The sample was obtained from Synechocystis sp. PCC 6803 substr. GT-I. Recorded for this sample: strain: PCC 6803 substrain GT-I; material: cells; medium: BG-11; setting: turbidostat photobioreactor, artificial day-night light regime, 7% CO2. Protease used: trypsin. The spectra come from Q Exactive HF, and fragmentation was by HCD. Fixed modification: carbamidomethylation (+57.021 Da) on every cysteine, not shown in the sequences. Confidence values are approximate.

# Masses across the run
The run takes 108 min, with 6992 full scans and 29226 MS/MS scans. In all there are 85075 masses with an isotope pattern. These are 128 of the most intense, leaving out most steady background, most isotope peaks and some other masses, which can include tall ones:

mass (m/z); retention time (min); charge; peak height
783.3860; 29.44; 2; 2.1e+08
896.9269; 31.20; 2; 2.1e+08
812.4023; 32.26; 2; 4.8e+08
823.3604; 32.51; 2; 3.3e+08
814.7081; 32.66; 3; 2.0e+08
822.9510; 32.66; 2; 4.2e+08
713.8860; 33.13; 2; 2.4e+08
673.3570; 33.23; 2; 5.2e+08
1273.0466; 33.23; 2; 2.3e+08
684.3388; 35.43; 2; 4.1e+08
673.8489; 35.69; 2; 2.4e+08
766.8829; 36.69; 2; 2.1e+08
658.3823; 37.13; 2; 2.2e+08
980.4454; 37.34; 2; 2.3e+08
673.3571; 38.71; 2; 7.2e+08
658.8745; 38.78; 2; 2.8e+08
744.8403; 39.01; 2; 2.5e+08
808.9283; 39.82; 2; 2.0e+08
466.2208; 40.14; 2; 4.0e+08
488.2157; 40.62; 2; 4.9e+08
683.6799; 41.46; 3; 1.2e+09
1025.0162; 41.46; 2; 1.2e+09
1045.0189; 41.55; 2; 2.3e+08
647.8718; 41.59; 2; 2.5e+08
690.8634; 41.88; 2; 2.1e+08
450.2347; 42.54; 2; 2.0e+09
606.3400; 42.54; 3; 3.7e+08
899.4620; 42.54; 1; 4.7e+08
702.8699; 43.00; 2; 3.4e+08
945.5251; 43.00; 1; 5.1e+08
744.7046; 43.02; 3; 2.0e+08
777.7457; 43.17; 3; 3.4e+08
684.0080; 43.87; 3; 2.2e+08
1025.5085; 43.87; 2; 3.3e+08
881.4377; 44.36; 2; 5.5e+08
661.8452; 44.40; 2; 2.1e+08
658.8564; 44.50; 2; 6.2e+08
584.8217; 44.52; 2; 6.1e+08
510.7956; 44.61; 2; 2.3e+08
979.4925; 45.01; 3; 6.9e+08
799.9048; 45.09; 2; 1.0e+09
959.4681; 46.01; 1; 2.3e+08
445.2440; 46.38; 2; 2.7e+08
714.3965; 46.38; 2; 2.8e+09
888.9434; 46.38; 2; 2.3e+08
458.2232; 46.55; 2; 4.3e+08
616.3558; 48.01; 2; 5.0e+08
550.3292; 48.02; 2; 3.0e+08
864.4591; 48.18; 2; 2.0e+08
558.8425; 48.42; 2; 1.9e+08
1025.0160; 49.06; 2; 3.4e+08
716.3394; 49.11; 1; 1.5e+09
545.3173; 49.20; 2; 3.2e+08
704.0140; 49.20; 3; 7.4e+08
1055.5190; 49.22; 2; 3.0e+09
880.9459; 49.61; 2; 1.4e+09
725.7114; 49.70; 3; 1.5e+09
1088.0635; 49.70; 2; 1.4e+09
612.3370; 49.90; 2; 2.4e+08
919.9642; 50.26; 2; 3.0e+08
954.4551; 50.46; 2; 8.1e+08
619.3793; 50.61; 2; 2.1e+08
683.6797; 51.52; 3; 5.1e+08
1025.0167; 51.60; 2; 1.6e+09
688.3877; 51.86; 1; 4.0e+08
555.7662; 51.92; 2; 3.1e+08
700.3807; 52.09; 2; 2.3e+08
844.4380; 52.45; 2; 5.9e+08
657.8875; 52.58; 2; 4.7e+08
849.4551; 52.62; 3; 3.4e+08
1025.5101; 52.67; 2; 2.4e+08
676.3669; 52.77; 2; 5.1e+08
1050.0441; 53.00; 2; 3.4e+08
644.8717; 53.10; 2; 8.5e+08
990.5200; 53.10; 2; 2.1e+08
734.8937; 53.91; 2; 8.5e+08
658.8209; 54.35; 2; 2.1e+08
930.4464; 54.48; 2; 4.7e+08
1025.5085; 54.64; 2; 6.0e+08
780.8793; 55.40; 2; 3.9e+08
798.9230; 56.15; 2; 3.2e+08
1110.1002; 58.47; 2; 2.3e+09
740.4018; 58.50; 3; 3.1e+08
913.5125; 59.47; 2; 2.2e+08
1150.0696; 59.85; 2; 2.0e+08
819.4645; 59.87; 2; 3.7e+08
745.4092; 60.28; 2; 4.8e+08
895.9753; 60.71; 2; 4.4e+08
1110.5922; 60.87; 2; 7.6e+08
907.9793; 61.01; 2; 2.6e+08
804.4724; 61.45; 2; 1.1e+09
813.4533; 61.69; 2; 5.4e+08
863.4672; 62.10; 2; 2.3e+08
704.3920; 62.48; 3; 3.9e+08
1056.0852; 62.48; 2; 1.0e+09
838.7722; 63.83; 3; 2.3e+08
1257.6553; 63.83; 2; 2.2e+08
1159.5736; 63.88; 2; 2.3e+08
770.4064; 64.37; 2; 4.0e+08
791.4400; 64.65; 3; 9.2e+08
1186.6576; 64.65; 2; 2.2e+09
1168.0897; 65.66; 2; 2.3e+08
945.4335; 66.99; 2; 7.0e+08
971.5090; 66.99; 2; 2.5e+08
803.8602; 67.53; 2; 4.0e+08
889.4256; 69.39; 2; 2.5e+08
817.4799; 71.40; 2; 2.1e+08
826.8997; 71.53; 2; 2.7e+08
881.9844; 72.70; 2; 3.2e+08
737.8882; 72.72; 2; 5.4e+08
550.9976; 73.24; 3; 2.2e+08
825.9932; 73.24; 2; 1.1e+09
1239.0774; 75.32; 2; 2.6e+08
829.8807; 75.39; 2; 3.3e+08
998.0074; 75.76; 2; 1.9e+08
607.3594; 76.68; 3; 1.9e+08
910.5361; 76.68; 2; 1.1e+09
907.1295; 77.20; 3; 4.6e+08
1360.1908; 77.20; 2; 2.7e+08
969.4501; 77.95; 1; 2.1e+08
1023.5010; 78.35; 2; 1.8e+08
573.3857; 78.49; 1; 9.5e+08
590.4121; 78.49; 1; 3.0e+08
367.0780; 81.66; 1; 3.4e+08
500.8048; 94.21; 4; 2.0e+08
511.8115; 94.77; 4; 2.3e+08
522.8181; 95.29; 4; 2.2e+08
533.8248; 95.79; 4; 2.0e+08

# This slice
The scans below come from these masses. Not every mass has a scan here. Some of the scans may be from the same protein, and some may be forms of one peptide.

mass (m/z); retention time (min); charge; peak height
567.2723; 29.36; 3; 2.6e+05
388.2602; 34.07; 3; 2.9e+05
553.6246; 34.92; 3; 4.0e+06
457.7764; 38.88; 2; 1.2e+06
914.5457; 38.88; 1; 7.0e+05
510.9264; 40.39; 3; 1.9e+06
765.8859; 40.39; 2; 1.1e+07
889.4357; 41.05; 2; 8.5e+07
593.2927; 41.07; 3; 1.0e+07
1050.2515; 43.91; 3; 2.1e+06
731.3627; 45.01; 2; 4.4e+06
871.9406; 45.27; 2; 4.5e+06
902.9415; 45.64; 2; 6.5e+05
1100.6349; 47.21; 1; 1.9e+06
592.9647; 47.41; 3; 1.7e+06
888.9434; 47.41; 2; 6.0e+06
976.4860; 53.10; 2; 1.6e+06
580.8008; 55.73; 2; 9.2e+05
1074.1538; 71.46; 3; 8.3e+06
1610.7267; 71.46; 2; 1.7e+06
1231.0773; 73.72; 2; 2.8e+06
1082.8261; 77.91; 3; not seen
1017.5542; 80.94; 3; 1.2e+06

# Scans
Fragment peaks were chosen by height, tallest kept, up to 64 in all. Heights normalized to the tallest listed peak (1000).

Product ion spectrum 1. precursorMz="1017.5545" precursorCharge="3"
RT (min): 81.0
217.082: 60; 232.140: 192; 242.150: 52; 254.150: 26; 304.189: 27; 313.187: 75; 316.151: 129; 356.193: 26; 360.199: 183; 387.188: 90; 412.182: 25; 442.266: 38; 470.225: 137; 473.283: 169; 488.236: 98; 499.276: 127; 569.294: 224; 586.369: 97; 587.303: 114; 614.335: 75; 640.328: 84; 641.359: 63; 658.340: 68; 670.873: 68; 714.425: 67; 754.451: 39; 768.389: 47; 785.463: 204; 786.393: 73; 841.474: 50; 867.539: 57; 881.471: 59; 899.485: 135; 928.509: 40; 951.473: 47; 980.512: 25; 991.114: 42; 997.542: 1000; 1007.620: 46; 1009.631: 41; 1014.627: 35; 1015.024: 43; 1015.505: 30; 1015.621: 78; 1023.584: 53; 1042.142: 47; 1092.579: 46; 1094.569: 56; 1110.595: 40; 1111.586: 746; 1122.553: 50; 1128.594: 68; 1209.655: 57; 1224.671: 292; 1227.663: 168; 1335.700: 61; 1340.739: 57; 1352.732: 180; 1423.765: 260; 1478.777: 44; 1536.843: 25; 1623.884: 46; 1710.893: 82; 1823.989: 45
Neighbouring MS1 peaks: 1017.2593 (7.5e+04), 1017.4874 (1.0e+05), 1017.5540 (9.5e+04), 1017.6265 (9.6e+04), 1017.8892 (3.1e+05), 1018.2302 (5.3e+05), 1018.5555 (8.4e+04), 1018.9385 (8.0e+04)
Fragment annotation:
ion	m/z
b2	217.08
y2	232.14
internal QI	242.15
internal AQI	313.19
b3	316.15
internal QLN	356.19
y3	360.20
b4	387.19
internal PDAQ	412.18
internal ITQV	442.27
b5-H2O	470.23
y4	473.28
b5	488.24
y9^2	499.28
b6-H2O	569.29
y5	586.37
b6	587.30
b7-H2O	640.33
b7	658.34
y6	714.43
b8-H2O	768.39
y7	785.46
b8	786.39
b9-H2O	881.47
b9	899.49
y9-NH3	980.51
y9	997.54
y10-NH3	1094.57
y10	1111.59
b11	1128.59
b12-H2O	1209.66
y11	1224.67
b12	1227.66
y12-NH3	1335.70
b13	1340.74
y12	1352.73
y13	1423.77
y14	1536.84
y15	1623.88
y17	1823.99
Match: TDVATVAQITQVLSSIAQLNPDAQIIQGR, 99%

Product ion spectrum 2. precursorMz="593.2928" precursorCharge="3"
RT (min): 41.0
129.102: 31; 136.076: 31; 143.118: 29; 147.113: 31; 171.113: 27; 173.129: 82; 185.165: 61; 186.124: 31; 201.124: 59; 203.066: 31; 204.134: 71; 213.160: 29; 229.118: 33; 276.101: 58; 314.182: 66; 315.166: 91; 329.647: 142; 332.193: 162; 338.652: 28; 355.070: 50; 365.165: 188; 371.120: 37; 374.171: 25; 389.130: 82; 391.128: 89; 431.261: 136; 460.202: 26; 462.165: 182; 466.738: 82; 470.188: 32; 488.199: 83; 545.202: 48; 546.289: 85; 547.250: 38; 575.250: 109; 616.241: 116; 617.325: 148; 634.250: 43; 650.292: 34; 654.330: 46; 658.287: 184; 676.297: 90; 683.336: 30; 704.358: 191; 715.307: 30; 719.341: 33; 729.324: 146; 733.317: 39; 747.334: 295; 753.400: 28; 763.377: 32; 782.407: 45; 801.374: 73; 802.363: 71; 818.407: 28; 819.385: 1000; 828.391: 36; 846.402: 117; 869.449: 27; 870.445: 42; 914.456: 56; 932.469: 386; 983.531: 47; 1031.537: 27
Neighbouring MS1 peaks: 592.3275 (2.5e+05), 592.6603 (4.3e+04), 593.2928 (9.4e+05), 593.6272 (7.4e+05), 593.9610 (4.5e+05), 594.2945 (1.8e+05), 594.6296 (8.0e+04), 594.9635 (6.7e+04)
Fragment annotation:
ion	m/z
y1-H2O	129.10
internal AV-CO	143.12
y1	147.11
internal AV	171.11
internal VI-CO	185.17
y2-H2O	186.12
internal IN[Deamidated]-CO	201.12
internal N[Deamidated]S	203.07
y2	204.13
internal VI	213.16
internal IN[Deamidated]	229.12
b2	276.10
y3-H2O	314.18
y3-NH3	315.17
y3	332.19
internal N[Deamidated]SAD	389.13
b3	391.13
y4	431.26
b4	462.17
y9^2	466.74
y5	546.29
a5	547.25
b5	575.25
y6	617.33
b6-H2O	658.29
b6	676.30
b7-CH4SO	683.34
y7	704.36
a7	719.34
b7-H2O	729.32
b7	747.33
b8-CH4SO	782.41
y8-H2O	801.37
y8-NH3	802.36
a8	818.41
y8	819.39
b8-H2O	828.39
b8	846.40
y9-H2O	914.46
y9	932.47
y10	1031.54
Match: M[Oxidation]QDAITAVIN[Deamidated]SADVQGK, 99%

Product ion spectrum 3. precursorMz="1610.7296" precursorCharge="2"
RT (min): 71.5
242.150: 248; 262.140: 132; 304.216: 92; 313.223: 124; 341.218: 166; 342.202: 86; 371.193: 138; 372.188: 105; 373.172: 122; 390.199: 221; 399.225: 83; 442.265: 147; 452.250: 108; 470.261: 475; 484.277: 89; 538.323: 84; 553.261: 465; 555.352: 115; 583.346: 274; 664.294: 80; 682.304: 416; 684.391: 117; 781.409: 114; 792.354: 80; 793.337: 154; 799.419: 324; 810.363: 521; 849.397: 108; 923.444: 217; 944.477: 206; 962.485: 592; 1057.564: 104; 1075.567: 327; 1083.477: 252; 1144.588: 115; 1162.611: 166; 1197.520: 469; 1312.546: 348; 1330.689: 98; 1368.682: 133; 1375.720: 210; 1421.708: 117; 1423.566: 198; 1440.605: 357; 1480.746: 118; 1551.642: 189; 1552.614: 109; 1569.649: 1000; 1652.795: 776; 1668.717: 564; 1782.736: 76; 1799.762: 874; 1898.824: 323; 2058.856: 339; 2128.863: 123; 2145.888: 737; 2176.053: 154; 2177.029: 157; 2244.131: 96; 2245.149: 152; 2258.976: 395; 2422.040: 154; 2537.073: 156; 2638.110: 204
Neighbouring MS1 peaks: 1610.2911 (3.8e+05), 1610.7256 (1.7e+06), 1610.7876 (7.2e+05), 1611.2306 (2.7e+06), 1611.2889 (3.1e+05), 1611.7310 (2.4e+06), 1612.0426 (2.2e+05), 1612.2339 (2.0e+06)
Fragment annotation:
ion	m/z
b3	242.15
y2	262.14
a4	313.22
b4	341.22
internal LVE	342.20
internal IQE	371.19
y3-H2O	372.19
y3-NH3	373.17
y3	390.20
internal GLVE	399.23
a5	442.27
b5-H2O	452.25
b5	470.26
y4	553.26
a6	555.35
b6	583.35
y5-H2O	664.29
y5	682.30
b7	684.39
b8-H2O	781.41
y6-H2O	792.35
y6-NH3	793.34
b8	799.42
y6	810.36
y7	923.44
b9-H2O	944.48
b9	962.49
b10-H2O	1057.56
b10	1075.57
y8	1083.48
b11-H2O	1144.59
y9	1197.52
y10	1312.55
b13	1421.71
y11	1440.61
y12-H2O	1551.64
y12-NH3	1552.61
y12	1569.65
y13	1668.72
y14-NH3	1782.74
y14	1799.76
y15	1898.82
y16	2058.86
y17-NH3	2128.86
y17	2145.89
y18	2258.98
y19	2422.04
y20	2537.07
y21	2638.11
Match: AGLVEITDYLSCVMVEQDNCIQEYQDK, 99%

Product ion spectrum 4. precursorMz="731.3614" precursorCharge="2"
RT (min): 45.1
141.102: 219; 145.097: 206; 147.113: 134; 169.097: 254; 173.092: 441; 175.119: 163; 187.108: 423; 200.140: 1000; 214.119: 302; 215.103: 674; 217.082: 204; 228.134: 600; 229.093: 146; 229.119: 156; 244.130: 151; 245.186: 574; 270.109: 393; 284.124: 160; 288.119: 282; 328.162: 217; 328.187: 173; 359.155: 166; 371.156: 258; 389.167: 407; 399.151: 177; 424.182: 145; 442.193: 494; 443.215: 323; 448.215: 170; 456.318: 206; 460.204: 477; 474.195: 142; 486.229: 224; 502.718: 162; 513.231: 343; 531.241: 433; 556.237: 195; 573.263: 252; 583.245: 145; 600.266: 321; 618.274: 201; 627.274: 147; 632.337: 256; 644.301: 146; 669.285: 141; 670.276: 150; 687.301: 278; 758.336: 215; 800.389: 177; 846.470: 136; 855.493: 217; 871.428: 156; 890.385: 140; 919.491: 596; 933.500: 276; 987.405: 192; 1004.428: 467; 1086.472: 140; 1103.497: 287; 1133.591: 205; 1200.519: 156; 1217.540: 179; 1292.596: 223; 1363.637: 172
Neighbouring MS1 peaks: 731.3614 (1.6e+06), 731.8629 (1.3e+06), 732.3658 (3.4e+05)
Fragment annotation:
ion	m/z
a2	145.10
b2	173.09
internal NI-CO	200.14
internal NV	214.12
internal TD	217.08
internal NI	228.13
internal NN	229.09
internal TAA	244.13
y2	245.19
b3-H2O	270.11
b3	288.12
internal NNV	328.16
internal DTAA	359.16
b4-H2O	371.16
b4	389.17
b5-H2O	442.19
b5	460.20
b6-H2O	513.23
b6	531.24
b7-H2O	600.27
b7	618.27
b8-H2O	687.30
b9-H2O	758.34
b10	890.39
b11-NH3	987.41
b11	1004.43
b12-NH3	1086.47
b12	1103.50
b13-NH3	1200.52
b13	1217.54
Match: ATDTAASSANNVNIL, 99%

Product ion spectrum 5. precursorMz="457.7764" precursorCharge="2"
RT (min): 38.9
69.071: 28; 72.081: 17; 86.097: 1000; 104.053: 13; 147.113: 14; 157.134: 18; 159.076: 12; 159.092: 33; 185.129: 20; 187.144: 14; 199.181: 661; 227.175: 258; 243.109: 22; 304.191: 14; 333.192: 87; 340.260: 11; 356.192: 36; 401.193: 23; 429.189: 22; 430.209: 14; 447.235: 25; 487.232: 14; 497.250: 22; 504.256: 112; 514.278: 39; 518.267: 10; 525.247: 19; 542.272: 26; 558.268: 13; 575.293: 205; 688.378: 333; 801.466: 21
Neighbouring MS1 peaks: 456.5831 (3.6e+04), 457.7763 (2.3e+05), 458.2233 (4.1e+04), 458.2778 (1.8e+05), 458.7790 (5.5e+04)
Fragment annotation:
ion	m/z
Imm-L/I	86.10
y1	147.11
internal IA-CO	157.13
Imm-W	159.09
internal IA	185.13
a2	199.18
b2	227.18
internal AGN	243.11
y2	333.19
b3	340.26
internal IAGN	356.19
internal AGNW	429.19
y3-NH3	430.21
y3	447.24
y4-NH3	487.23
y4	504.26
y5-NH3	558.27
y5	575.29
y6	688.38
y7	801.47
Match: IIIAGNWK, 99%

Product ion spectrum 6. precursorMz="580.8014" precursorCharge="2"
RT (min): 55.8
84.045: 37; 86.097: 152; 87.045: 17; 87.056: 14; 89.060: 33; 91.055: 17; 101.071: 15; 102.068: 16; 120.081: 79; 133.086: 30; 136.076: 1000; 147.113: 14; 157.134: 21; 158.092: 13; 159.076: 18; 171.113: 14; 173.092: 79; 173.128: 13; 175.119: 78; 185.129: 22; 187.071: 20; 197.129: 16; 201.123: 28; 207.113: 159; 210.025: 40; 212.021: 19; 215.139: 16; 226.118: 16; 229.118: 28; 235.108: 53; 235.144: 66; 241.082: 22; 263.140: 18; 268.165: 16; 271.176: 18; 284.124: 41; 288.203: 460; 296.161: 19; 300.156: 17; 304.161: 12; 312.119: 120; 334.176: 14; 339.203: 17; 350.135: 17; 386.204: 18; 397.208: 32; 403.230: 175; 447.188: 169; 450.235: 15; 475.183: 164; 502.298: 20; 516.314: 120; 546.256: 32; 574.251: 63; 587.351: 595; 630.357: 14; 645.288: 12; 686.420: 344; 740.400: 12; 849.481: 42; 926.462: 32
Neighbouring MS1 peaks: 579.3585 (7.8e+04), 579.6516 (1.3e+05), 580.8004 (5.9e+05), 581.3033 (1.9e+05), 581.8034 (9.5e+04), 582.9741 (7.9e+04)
Fragment annotation:
ion	m/z
a1	84.05
Imm-L/I	86.10
Imm-Q	101.07
Imm-Y	136.08
internal AI-CO	157.13
y1-NH3	158.09
internal VA	171.11
y1	175.12
internal AI	185.13
internal ID-CO	201.12
internal AY-CO	207.11
internal ID	229.12
internal AY	235.11
internal YV-CO	235.14
b2	241.08
internal YV	263.14
y2-NH3	271.18
a3	284.12
y2	288.20
internal AID	300.16
b3	312.12
internal AYV	334.18
y3-NH3	386.20
y3	403.23
a4	447.19
b4	475.18
y4	516.31
a5	546.26
b5	574.25
y5	587.35
b6	645.29
y6	686.42
y7	849.48
Match: [Gln->pyro-Glu]-QEAYVAIDLR, 99%

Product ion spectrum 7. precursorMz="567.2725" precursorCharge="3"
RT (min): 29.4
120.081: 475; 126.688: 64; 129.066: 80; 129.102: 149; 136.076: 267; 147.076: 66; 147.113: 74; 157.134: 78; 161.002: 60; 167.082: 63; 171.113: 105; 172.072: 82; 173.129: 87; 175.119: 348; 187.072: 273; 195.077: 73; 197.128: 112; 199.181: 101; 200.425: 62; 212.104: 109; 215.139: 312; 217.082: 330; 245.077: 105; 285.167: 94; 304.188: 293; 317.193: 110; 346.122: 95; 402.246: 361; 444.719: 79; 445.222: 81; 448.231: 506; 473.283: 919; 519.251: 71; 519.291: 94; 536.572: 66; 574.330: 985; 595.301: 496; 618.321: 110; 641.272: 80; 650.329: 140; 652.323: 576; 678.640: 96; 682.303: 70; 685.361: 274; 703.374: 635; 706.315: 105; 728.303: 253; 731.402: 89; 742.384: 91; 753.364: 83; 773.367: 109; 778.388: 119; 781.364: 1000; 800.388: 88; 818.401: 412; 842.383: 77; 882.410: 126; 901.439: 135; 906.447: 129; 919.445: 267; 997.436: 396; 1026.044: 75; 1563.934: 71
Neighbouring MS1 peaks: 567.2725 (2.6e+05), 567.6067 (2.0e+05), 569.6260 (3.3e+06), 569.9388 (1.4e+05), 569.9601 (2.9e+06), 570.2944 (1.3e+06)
Fragment annotation:
ion	m/z
Imm-F	120.08
Imm-Y	136.08
y1	175.12
internal GE	187.07
internal TD	217.08
internal DE	245.08
b2	285.17
internal ETD	346.12
y3	402.25
b3	448.23
y4	473.28
y5	574.33
b4	595.30
b11-NH3^2	641.27
b5	652.32
y6-H2O	685.36
y6	703.37
a6	753.36
b6	781.36
y7-H2O	800.39
y7	818.40
b7	882.41
y8-H2O	901.44
y8	919.45
b8	997.44
Match: RQYFGETDETANLR, 99%

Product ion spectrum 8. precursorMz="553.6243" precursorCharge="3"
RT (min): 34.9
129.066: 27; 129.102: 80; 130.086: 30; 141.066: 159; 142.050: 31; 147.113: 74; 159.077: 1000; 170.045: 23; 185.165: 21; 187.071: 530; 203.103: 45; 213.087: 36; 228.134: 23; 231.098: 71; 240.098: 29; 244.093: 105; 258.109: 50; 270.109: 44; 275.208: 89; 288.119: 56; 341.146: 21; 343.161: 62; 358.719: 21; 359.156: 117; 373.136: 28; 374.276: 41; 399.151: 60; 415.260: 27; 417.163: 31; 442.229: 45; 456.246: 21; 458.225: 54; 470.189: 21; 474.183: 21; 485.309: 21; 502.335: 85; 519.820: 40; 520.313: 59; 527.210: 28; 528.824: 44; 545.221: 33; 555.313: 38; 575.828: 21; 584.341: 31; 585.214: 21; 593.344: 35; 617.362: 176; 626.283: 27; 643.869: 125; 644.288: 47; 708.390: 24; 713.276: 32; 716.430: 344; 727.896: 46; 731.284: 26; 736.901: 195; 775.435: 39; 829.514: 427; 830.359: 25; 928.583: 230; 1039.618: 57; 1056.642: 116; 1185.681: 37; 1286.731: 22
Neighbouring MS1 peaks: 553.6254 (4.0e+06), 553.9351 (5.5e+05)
Fragment annotation:
ion	m/z
internal AG	129.07
y1-H2O	129.10
y1-NH3	130.09
y1	147.11
a2	159.08
b2	187.07
internal ET-CO	203.10
internal ET-H2O	213.09
internal QV	228.13
internal ET	231.10
internal EQ-H2O	240.10
b3	244.09
internal EQ	258.11
internal GET-H2O	270.11
y2	275.21
internal GET	288.12
internal TEQ-H2O	341.15
internal VDQ	343.16
y6^2	358.72
internal TEQ	359.16
b4	373.14
y3	374.28
y7^2	415.26
internal GETE	417.16
internal VDQV	442.23
internal IVDQ	456.25
internal TEQV	458.23
b5	474.18
y4-NH3	485.31
y4	502.34
y9-H2O^2	519.82
y9-NH3^2	520.31
y9^2	528.82
y10-H2O^2	584.34
b6-H2O	585.21
y10^2	593.34
y5	617.36
y11^2	643.87
y12^2	708.39
b7-H2O	713.28
y6	716.43
y13-H2O^2	727.90
b7	731.28
y13^2	736.90
y7	829.51
b8	830.36
y8	928.58
y9-NH3	1039.62
y9	1056.64
y10	1185.68
y11	1286.73
Match: DAGETEQVIVDQVKK, 99%

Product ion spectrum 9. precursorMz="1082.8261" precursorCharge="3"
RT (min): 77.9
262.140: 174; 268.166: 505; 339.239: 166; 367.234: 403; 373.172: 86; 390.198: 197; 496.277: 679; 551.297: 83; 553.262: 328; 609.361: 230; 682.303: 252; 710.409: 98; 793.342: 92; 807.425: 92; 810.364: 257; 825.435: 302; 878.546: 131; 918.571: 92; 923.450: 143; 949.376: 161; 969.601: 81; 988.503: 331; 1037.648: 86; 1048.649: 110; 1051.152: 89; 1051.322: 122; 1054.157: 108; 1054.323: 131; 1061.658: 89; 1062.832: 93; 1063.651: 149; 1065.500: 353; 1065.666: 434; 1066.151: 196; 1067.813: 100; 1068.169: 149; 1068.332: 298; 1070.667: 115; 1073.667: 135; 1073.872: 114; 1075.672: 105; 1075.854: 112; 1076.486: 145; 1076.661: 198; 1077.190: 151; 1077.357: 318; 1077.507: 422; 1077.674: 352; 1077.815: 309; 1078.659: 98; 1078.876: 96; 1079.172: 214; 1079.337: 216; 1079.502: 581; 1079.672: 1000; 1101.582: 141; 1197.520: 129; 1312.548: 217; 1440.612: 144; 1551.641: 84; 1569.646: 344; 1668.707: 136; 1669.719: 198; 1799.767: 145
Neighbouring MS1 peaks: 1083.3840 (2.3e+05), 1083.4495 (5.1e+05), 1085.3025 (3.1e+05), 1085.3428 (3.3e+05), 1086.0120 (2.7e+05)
Relative to scan 3, the neutral mass is about 26.01 Da heavier. Recurring here: scan 3's y6, y7, y9, y10, y11, y12, y13 and y14. Moved by the same mass: that scan's b3 to 268.17, b4 to 367.23, b5 to 496.28, b6 to 609.36, b7 to 710.41.
Fragment annotation:
ion	m/z
y2	262.14
b3	268.17
a4	339.24
b4	367.23
y3-NH3	373.17
y3	390.20
b5	496.28
y4	553.26
b6	609.36
y5	682.30
b7	710.41
y6-NH3	793.34
b8-H2O	807.43
y6	810.36
b8	825.44
y7	923.45
b9	988.50
b10	1101.58
y9	1197.52
y10	1312.55
y11	1440.61
y12-H2O	1551.64
y12	1569.65
y13	1668.71
y13 13C	1669.72
y14	1799.77
Match: [Delta:H(2)C(2)]-AGLVEITDYLSCVMVEQDNCIQEYQDK, 90%

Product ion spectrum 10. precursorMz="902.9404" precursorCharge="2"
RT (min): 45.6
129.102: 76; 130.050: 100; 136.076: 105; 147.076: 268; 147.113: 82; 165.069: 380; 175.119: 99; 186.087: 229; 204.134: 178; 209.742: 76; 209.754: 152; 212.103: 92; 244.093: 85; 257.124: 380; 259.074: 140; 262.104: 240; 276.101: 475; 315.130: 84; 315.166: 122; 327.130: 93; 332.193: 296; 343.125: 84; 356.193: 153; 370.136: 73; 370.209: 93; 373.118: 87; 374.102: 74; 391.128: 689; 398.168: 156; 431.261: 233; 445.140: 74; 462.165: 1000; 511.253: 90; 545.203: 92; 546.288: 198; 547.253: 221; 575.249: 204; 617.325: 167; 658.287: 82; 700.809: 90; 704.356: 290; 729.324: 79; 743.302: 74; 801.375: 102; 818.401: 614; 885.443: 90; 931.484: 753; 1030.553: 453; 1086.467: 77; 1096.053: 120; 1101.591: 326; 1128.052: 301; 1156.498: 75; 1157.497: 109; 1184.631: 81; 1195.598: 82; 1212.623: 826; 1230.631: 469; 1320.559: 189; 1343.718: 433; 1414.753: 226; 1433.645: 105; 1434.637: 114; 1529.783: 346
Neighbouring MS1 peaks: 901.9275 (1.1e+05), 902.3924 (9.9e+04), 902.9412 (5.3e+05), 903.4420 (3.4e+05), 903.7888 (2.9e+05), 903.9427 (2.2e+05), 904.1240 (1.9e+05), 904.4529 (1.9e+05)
Against scan 2, the neutral mass is about 27.01 Da heavier. Recurring here: that scan's b5, y1, y2, y3, y4, y5, y6 and y7.
Fragment annotation:
ion	m/z
y1-H2O	129.10
y1	147.11
internal QG	186.09
y2	204.13
b2-CH4SO	212.10
internal QD	244.09
b2-NH3	259.07
b2	276.10
internal QDA	315.13
y3-NH3	315.17
b3-CH4SO	327.13
y3	332.19
b3-H2O	373.12
b3-NH3	374.10
b3	391.13
b4-CH4SO	398.17
y4	431.26
b4-NH3	445.14
b4	462.17
b5-CH4SO	511.25
y5	546.29
a5	547.25
b5	575.25
y6	617.33
y7	704.36
y8-NH3	801.38
y8	818.40
y9	931.48
y10	1030.55
y11	1101.59
b12-CH4SO	1195.60
y12-H2O	1212.62
y12	1230.63
y13	1343.72
y14	1414.75
y15	1529.78
Match: M[Oxidation]QDAIT[Formyl]AVINSADVQGK, 90%

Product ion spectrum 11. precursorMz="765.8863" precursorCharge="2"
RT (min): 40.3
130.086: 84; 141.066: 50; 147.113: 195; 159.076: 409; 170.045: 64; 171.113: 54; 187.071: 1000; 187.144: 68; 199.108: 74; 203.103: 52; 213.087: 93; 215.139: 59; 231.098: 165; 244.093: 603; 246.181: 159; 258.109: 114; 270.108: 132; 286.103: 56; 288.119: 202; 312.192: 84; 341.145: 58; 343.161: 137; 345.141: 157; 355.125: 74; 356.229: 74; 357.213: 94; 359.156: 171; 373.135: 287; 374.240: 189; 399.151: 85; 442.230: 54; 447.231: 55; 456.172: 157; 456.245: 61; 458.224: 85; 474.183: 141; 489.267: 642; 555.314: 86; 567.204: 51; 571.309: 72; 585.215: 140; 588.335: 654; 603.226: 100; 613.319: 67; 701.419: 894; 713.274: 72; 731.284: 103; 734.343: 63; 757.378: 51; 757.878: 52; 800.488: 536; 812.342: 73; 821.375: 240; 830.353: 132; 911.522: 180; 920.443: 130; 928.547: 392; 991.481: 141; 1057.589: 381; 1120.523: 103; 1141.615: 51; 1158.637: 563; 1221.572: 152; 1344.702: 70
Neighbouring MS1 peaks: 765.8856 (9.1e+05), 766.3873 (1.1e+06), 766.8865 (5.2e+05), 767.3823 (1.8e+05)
Relative to scan 8, the neutral mass is about 128.09 Da lighter. Shared peaks include scan 8's b2, b3, b4, b5, b7, b8 and y1. Shifted by that mass: that scan's y3 to 246.18 (y2 here), y4 to 374.24 (y3 here), y5 to 489.27 (y4 here), y6 to 588.34 (y5 here), y7 to 701.42 (y6 here).
Fragment annotation:
ion	m/z
y1-NH3	130.09
y1	147.11
a2	159.08
b2	187.07
internal ET-CO	203.10
internal ET-H2O	213.09
internal ET	231.10
b3	244.09
y2	246.18
internal EQ	258.11
internal GET-H2O	270.11
internal GET	288.12
internal TEQ-H2O	341.15
internal VDQ	343.16
a4	345.14
b4-H2O	355.13
y3-H2O	356.23
y3-NH3	357.21
internal TEQ	359.16
b4	373.14
y3	374.24
internal VDQV	442.23
b5-H2O	456.17
internal IVDQ	456.25
internal TEQV	458.22
b5	474.18
y4	489.27
y5-NH3	571.31
b6-H2O	585.22
y5	588.34
b6	603.23
y6	701.42
b7-H2O	713.27
b7	731.28
p-NH3^2	757.38
p-NH3^2 13C	757.88
y7	800.49
b8-H2O	812.34
b8	830.35
y8-NH3	911.52
y8	928.55
y9	1057.59
y10-NH3	1141.62
y10	1158.64
y12	1344.70
Match: DAGETEQVIVDQVK, 99%

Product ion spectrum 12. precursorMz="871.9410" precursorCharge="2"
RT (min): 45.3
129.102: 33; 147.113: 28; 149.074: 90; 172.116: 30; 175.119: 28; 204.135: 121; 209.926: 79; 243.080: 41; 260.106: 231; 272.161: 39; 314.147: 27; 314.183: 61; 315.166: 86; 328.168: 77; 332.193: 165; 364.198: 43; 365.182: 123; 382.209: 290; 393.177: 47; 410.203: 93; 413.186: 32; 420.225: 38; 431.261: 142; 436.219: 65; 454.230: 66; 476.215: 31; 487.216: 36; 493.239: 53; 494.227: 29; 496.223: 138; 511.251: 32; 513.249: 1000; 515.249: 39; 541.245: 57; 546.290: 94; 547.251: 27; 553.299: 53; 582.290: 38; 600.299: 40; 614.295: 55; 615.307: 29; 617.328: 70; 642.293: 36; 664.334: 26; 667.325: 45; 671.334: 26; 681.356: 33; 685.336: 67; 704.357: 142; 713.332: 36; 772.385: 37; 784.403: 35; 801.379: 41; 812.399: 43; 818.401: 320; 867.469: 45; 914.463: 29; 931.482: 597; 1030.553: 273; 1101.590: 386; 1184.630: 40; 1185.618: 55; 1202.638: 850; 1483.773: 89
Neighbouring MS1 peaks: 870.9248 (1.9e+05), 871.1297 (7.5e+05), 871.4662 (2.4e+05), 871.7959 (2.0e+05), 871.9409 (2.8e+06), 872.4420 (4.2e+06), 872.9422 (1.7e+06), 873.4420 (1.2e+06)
Relative to scan 2, the neutral mass is about 34.99 Da lighter. Shared peaks include that scan's y1, y2, y3, y4, y5, y6 and y7.
Fragment annotation:
ion	m/z
y1-H2O	129.10
y1	147.11
y2	204.14
b2-NH3	243.08
b2	260.11
internal TAV	272.16
y3-H2O	314.18
y3-NH3	315.17
y3	332.19
internal QD[Dehydrated]AI	410.20
y4	431.26
a5	513.25
b5	541.25
y5	546.29
y6-NH3	600.30
a6	614.30
y6	617.33
b6	642.29
a7	685.34
y7	704.36
b7	713.33
a8	784.40
y8-NH3	801.38
b8	812.40
y8	818.40
y9-NH3	914.46
y9	931.48
y10	1030.55
y11	1101.59
y12-H2O	1184.63
y12-NH3	1185.62
y12	1202.64
y15	1483.77
Match: MQD[Dehydrated]AITAVINSADVQGK, 85%

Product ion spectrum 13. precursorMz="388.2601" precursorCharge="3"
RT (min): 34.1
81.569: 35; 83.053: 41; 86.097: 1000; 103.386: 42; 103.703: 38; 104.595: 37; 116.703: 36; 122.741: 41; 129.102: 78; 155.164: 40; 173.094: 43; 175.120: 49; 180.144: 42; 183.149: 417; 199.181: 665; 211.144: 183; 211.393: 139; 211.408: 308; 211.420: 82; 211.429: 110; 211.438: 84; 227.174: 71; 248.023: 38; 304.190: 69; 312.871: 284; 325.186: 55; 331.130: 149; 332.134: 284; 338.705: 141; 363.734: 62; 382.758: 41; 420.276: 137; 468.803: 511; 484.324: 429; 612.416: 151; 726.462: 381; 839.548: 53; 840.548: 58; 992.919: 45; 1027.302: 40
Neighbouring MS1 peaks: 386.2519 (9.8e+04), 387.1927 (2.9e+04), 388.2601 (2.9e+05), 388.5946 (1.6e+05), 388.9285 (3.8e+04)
Fragment annotation:
ion	m/z
Imm-L/I	86.10
y1	175.12
internal IP-CO	183.15
a2	199.18
internal IP	211.14
b2	227.17
y8^3	312.87
internal PLN	325.19
y6^2	363.73
y7^2	420.28
y8^2	468.80
y4	484.32
y5	612.42
y6	726.46
y7	839.55
y7 13C	840.55
Match: LIPLNKPLVR, 99%

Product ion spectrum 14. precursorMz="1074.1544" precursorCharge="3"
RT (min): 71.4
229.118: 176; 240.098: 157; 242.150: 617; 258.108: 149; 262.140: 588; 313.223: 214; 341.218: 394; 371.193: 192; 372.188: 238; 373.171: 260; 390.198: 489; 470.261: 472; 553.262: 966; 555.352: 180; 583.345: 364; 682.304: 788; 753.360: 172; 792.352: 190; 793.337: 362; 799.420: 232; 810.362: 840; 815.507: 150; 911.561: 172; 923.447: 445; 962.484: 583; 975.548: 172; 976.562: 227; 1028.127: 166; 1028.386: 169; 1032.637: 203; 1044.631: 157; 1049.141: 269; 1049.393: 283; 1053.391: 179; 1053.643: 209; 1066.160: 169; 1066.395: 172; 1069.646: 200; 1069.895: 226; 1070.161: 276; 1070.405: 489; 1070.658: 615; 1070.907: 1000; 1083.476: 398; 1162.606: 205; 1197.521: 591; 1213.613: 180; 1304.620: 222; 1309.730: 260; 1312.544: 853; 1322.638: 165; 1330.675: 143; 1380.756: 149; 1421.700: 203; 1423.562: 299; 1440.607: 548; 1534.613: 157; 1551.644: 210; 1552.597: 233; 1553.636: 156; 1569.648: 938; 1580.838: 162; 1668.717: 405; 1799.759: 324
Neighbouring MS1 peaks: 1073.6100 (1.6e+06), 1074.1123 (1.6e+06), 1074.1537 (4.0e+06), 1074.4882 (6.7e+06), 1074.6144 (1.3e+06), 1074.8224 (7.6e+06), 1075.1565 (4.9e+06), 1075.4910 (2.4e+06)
Same neutral mass as scan 3, at another charge and at about the same time. Shared peaks include scan 3's y7, y8, y9, y10, y11, y12, y13 and y14.
Fragment annotation:
ion	m/z
internal VE	229.12
internal EQ-H2O	240.10
b3	242.15
internal EQ	258.11
y2	262.14
a4	313.22
b4	341.22
internal IQE	371.19
y3-H2O	372.19
y3-NH3	373.17
y3	390.20
b5	470.26
y4	553.26
a6	555.35
b6	583.35
y5	682.30
y6-H2O	792.35
y6-NH3	793.34
b8	799.42
y6	810.36
y7	923.45
b9	962.48
y8	1083.48
b11	1162.61
y9	1197.52
b12-H2O	1304.62
y10	1312.54
b12	1322.64
b13	1421.70
y11	1440.61
y12-H2O	1551.64
y12	1569.65
y13	1668.72
y14	1799.76
Match: AGLVEITDYLSCVMVEQDNCIQEYQDK, 99%

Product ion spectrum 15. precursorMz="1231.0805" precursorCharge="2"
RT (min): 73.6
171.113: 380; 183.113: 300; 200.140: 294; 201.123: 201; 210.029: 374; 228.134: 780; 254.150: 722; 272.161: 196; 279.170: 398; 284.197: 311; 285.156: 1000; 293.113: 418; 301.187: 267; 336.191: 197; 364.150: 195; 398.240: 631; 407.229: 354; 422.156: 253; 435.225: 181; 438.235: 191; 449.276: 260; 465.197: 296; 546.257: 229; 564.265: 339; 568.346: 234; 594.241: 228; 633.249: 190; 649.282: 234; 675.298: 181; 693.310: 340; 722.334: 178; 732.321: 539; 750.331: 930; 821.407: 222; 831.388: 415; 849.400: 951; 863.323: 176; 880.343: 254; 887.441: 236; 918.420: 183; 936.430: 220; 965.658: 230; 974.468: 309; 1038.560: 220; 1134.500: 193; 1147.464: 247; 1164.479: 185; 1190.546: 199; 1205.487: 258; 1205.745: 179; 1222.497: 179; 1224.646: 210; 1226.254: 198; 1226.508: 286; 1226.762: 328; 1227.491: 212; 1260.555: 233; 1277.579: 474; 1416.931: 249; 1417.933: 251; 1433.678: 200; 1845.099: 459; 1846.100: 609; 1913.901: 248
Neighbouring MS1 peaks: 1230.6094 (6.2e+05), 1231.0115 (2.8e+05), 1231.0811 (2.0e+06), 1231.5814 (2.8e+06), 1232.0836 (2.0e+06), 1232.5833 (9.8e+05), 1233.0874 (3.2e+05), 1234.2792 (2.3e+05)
Fragment annotation:
ion	m/z
b2-H2O	183.11
b2	201.12
b3-H2O	254.15
b3	272.16
y2	279.17
internal LGL	284.20
internal GLN	285.16
y3	336.19
internal AYE	364.15
internal GLNL	398.24
a4	407.23
internal YEE	422.16
b4	435.23
y4	449.28
internal TAYE	465.20
b5-H2O	546.26
b5	564.27
b6-H2O	675.30
b6	693.31
a7	722.33
b7-H2O	732.32
b7	750.33
a8	821.41
b8-H2O	831.39
b8	849.40
b9-H2O	918.42
b9	936.43
b11-H2O	1134.50
Match: VTAYEEGVSSESGGNNFGLNLGLF, 90%

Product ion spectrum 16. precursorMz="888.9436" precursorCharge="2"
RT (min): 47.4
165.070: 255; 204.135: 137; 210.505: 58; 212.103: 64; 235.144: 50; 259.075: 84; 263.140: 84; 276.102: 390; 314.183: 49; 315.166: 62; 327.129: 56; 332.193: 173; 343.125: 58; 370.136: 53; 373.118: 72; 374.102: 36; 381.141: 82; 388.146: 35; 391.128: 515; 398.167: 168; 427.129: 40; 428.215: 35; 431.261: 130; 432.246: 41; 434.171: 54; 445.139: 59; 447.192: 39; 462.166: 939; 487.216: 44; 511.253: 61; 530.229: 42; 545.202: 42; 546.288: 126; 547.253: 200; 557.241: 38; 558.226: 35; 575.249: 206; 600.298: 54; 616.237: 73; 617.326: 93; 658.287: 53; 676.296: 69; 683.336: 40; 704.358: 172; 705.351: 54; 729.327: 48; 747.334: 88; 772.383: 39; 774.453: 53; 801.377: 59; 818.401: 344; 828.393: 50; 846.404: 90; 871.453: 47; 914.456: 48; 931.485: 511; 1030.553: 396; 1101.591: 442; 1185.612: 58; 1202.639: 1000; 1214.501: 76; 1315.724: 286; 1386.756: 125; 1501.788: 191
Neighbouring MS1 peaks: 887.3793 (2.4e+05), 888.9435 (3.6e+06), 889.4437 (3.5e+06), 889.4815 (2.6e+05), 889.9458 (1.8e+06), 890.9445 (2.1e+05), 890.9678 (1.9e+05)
Against scan 2, this peptide measures about 0.98 Da lighter. The peaks in common include scan 2's b7, b8, y2, y3, y4, y5, y6 and y7. Shifted by that mass: scan 2's y8 to 818.40, y9 to 931.49, y10 to 1030.55.
Fragment annotation:
ion	m/z
y2	204.14
b2-CH4SO	212.10
b2-NH3	259.08
b2	276.10
y3-H2O	314.18
y3-NH3	315.17
b3-CH4SO	327.13
y3	332.19
b3-H2O	373.12
b3-NH3	374.10
internal NSAD	388.15
b3	391.13
b4-CH4SO	398.17
internal QDAI	428.22
y4	431.26
a4	434.17
b4-NH3	445.14
b4	462.17
b5-CH4SO	511.25
y5	546.29
a5	547.25
b5-H2O	557.24
b5-NH3	558.23
b5	575.25
y6-NH3	600.30
y6	617.33
b6-H2O	658.29
b6	676.30
b7-CH4SO	683.34
y7	704.36
b7-H2O	729.33
b7	747.33
y8-NH3	801.38
y8	818.40
b8-H2O	828.39
b8	846.40
y9-NH3	914.46
y9	931.49
y10	1030.55
y11	1101.59
y12-NH3	1185.61
y12	1202.64
y13	1315.72
y14	1386.76
y15	1501.79
Match: M[Oxidation]QDAITAVINSADVQGK, 99%

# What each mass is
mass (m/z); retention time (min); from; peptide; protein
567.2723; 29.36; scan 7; RQYFGETDETANLR; tpiA
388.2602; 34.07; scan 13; LIPLNKPLVR; Sll0572 protein (P74734)
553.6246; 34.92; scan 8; DAGETEQVIVDQVKK; tpiA
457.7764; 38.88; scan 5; IIIAGNWK; tpiA
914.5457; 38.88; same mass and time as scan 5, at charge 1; IIIAGNWK; tpiA
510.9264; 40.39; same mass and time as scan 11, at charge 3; DAGETEQVIVDQVK; tpiA
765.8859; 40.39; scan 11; DAGETEQVIVDQVK; tpiA
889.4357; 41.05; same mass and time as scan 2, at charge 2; M[Oxidation]QDAITAVIN[Deamidated]SADVQGK; apcB
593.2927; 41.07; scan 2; M[Oxidation]QDAITAVIN[Deamidated]SADVQGK; apcB
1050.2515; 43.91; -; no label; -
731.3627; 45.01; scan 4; ATDTAASSANNVNIL; Sll1835 protein (P73111)
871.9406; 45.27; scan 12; MQD[Dehydrated]AITAVINSADVQGK; apcB
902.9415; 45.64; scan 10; M[Oxidation]QDAIT[Formyl]AVINSADVQGK; apcB
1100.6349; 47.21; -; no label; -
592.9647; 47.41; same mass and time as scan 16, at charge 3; M[Oxidation]QDAITAVINSADVQGK; apcB
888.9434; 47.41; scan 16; M[Oxidation]QDAITAVINSADVQGK; apcB
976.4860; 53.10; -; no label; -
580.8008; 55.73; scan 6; [Gln->pyro-Glu]-QEAYVAIDLR; Sll1835 protein (P73111)
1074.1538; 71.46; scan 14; AGLVEITDYLSCVMVEQDNCIQEYQDK; Sll1835 protein (P73111)
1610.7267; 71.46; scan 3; AGLVEITDYLSCVMVEQDNCIQEYQDK; Sll1835 protein (P73111)
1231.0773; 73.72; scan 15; VTAYEEGVSSESGGNNFGLNLGLF; Sll1835 protein (P73111)
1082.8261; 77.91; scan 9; [Delta:H(2)C(2)]-AGLVEITDYLSCVMVEQDNCIQEYQDK; Sll1835 protein (P73111)
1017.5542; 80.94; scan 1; TDVATVAQITQVLSSIAQLNPDAQIIQGR; Sll0572 protein (P74734)

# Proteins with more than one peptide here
- Scans 1 and 13: 2 peptides of Sll0572 protein (sll0572, P74734). These scans cover residues 291-319 and 427-436 of its 470 residues.
- Scans 3, 4, 6, 9, 14 and 15: 4 peptides of Sll1835 protein (sll1835, P73111). These scans cover residues 125-148, 159-168, 187-201 and 224-250 of its 265 residues.
- Scans 5, 7, 8 and 11: 4 peptides of Triosephosphate isomerase (tpiA, Q59994). These scans cover residues 4-11, 100-113 and 136-150 of its 242 residues.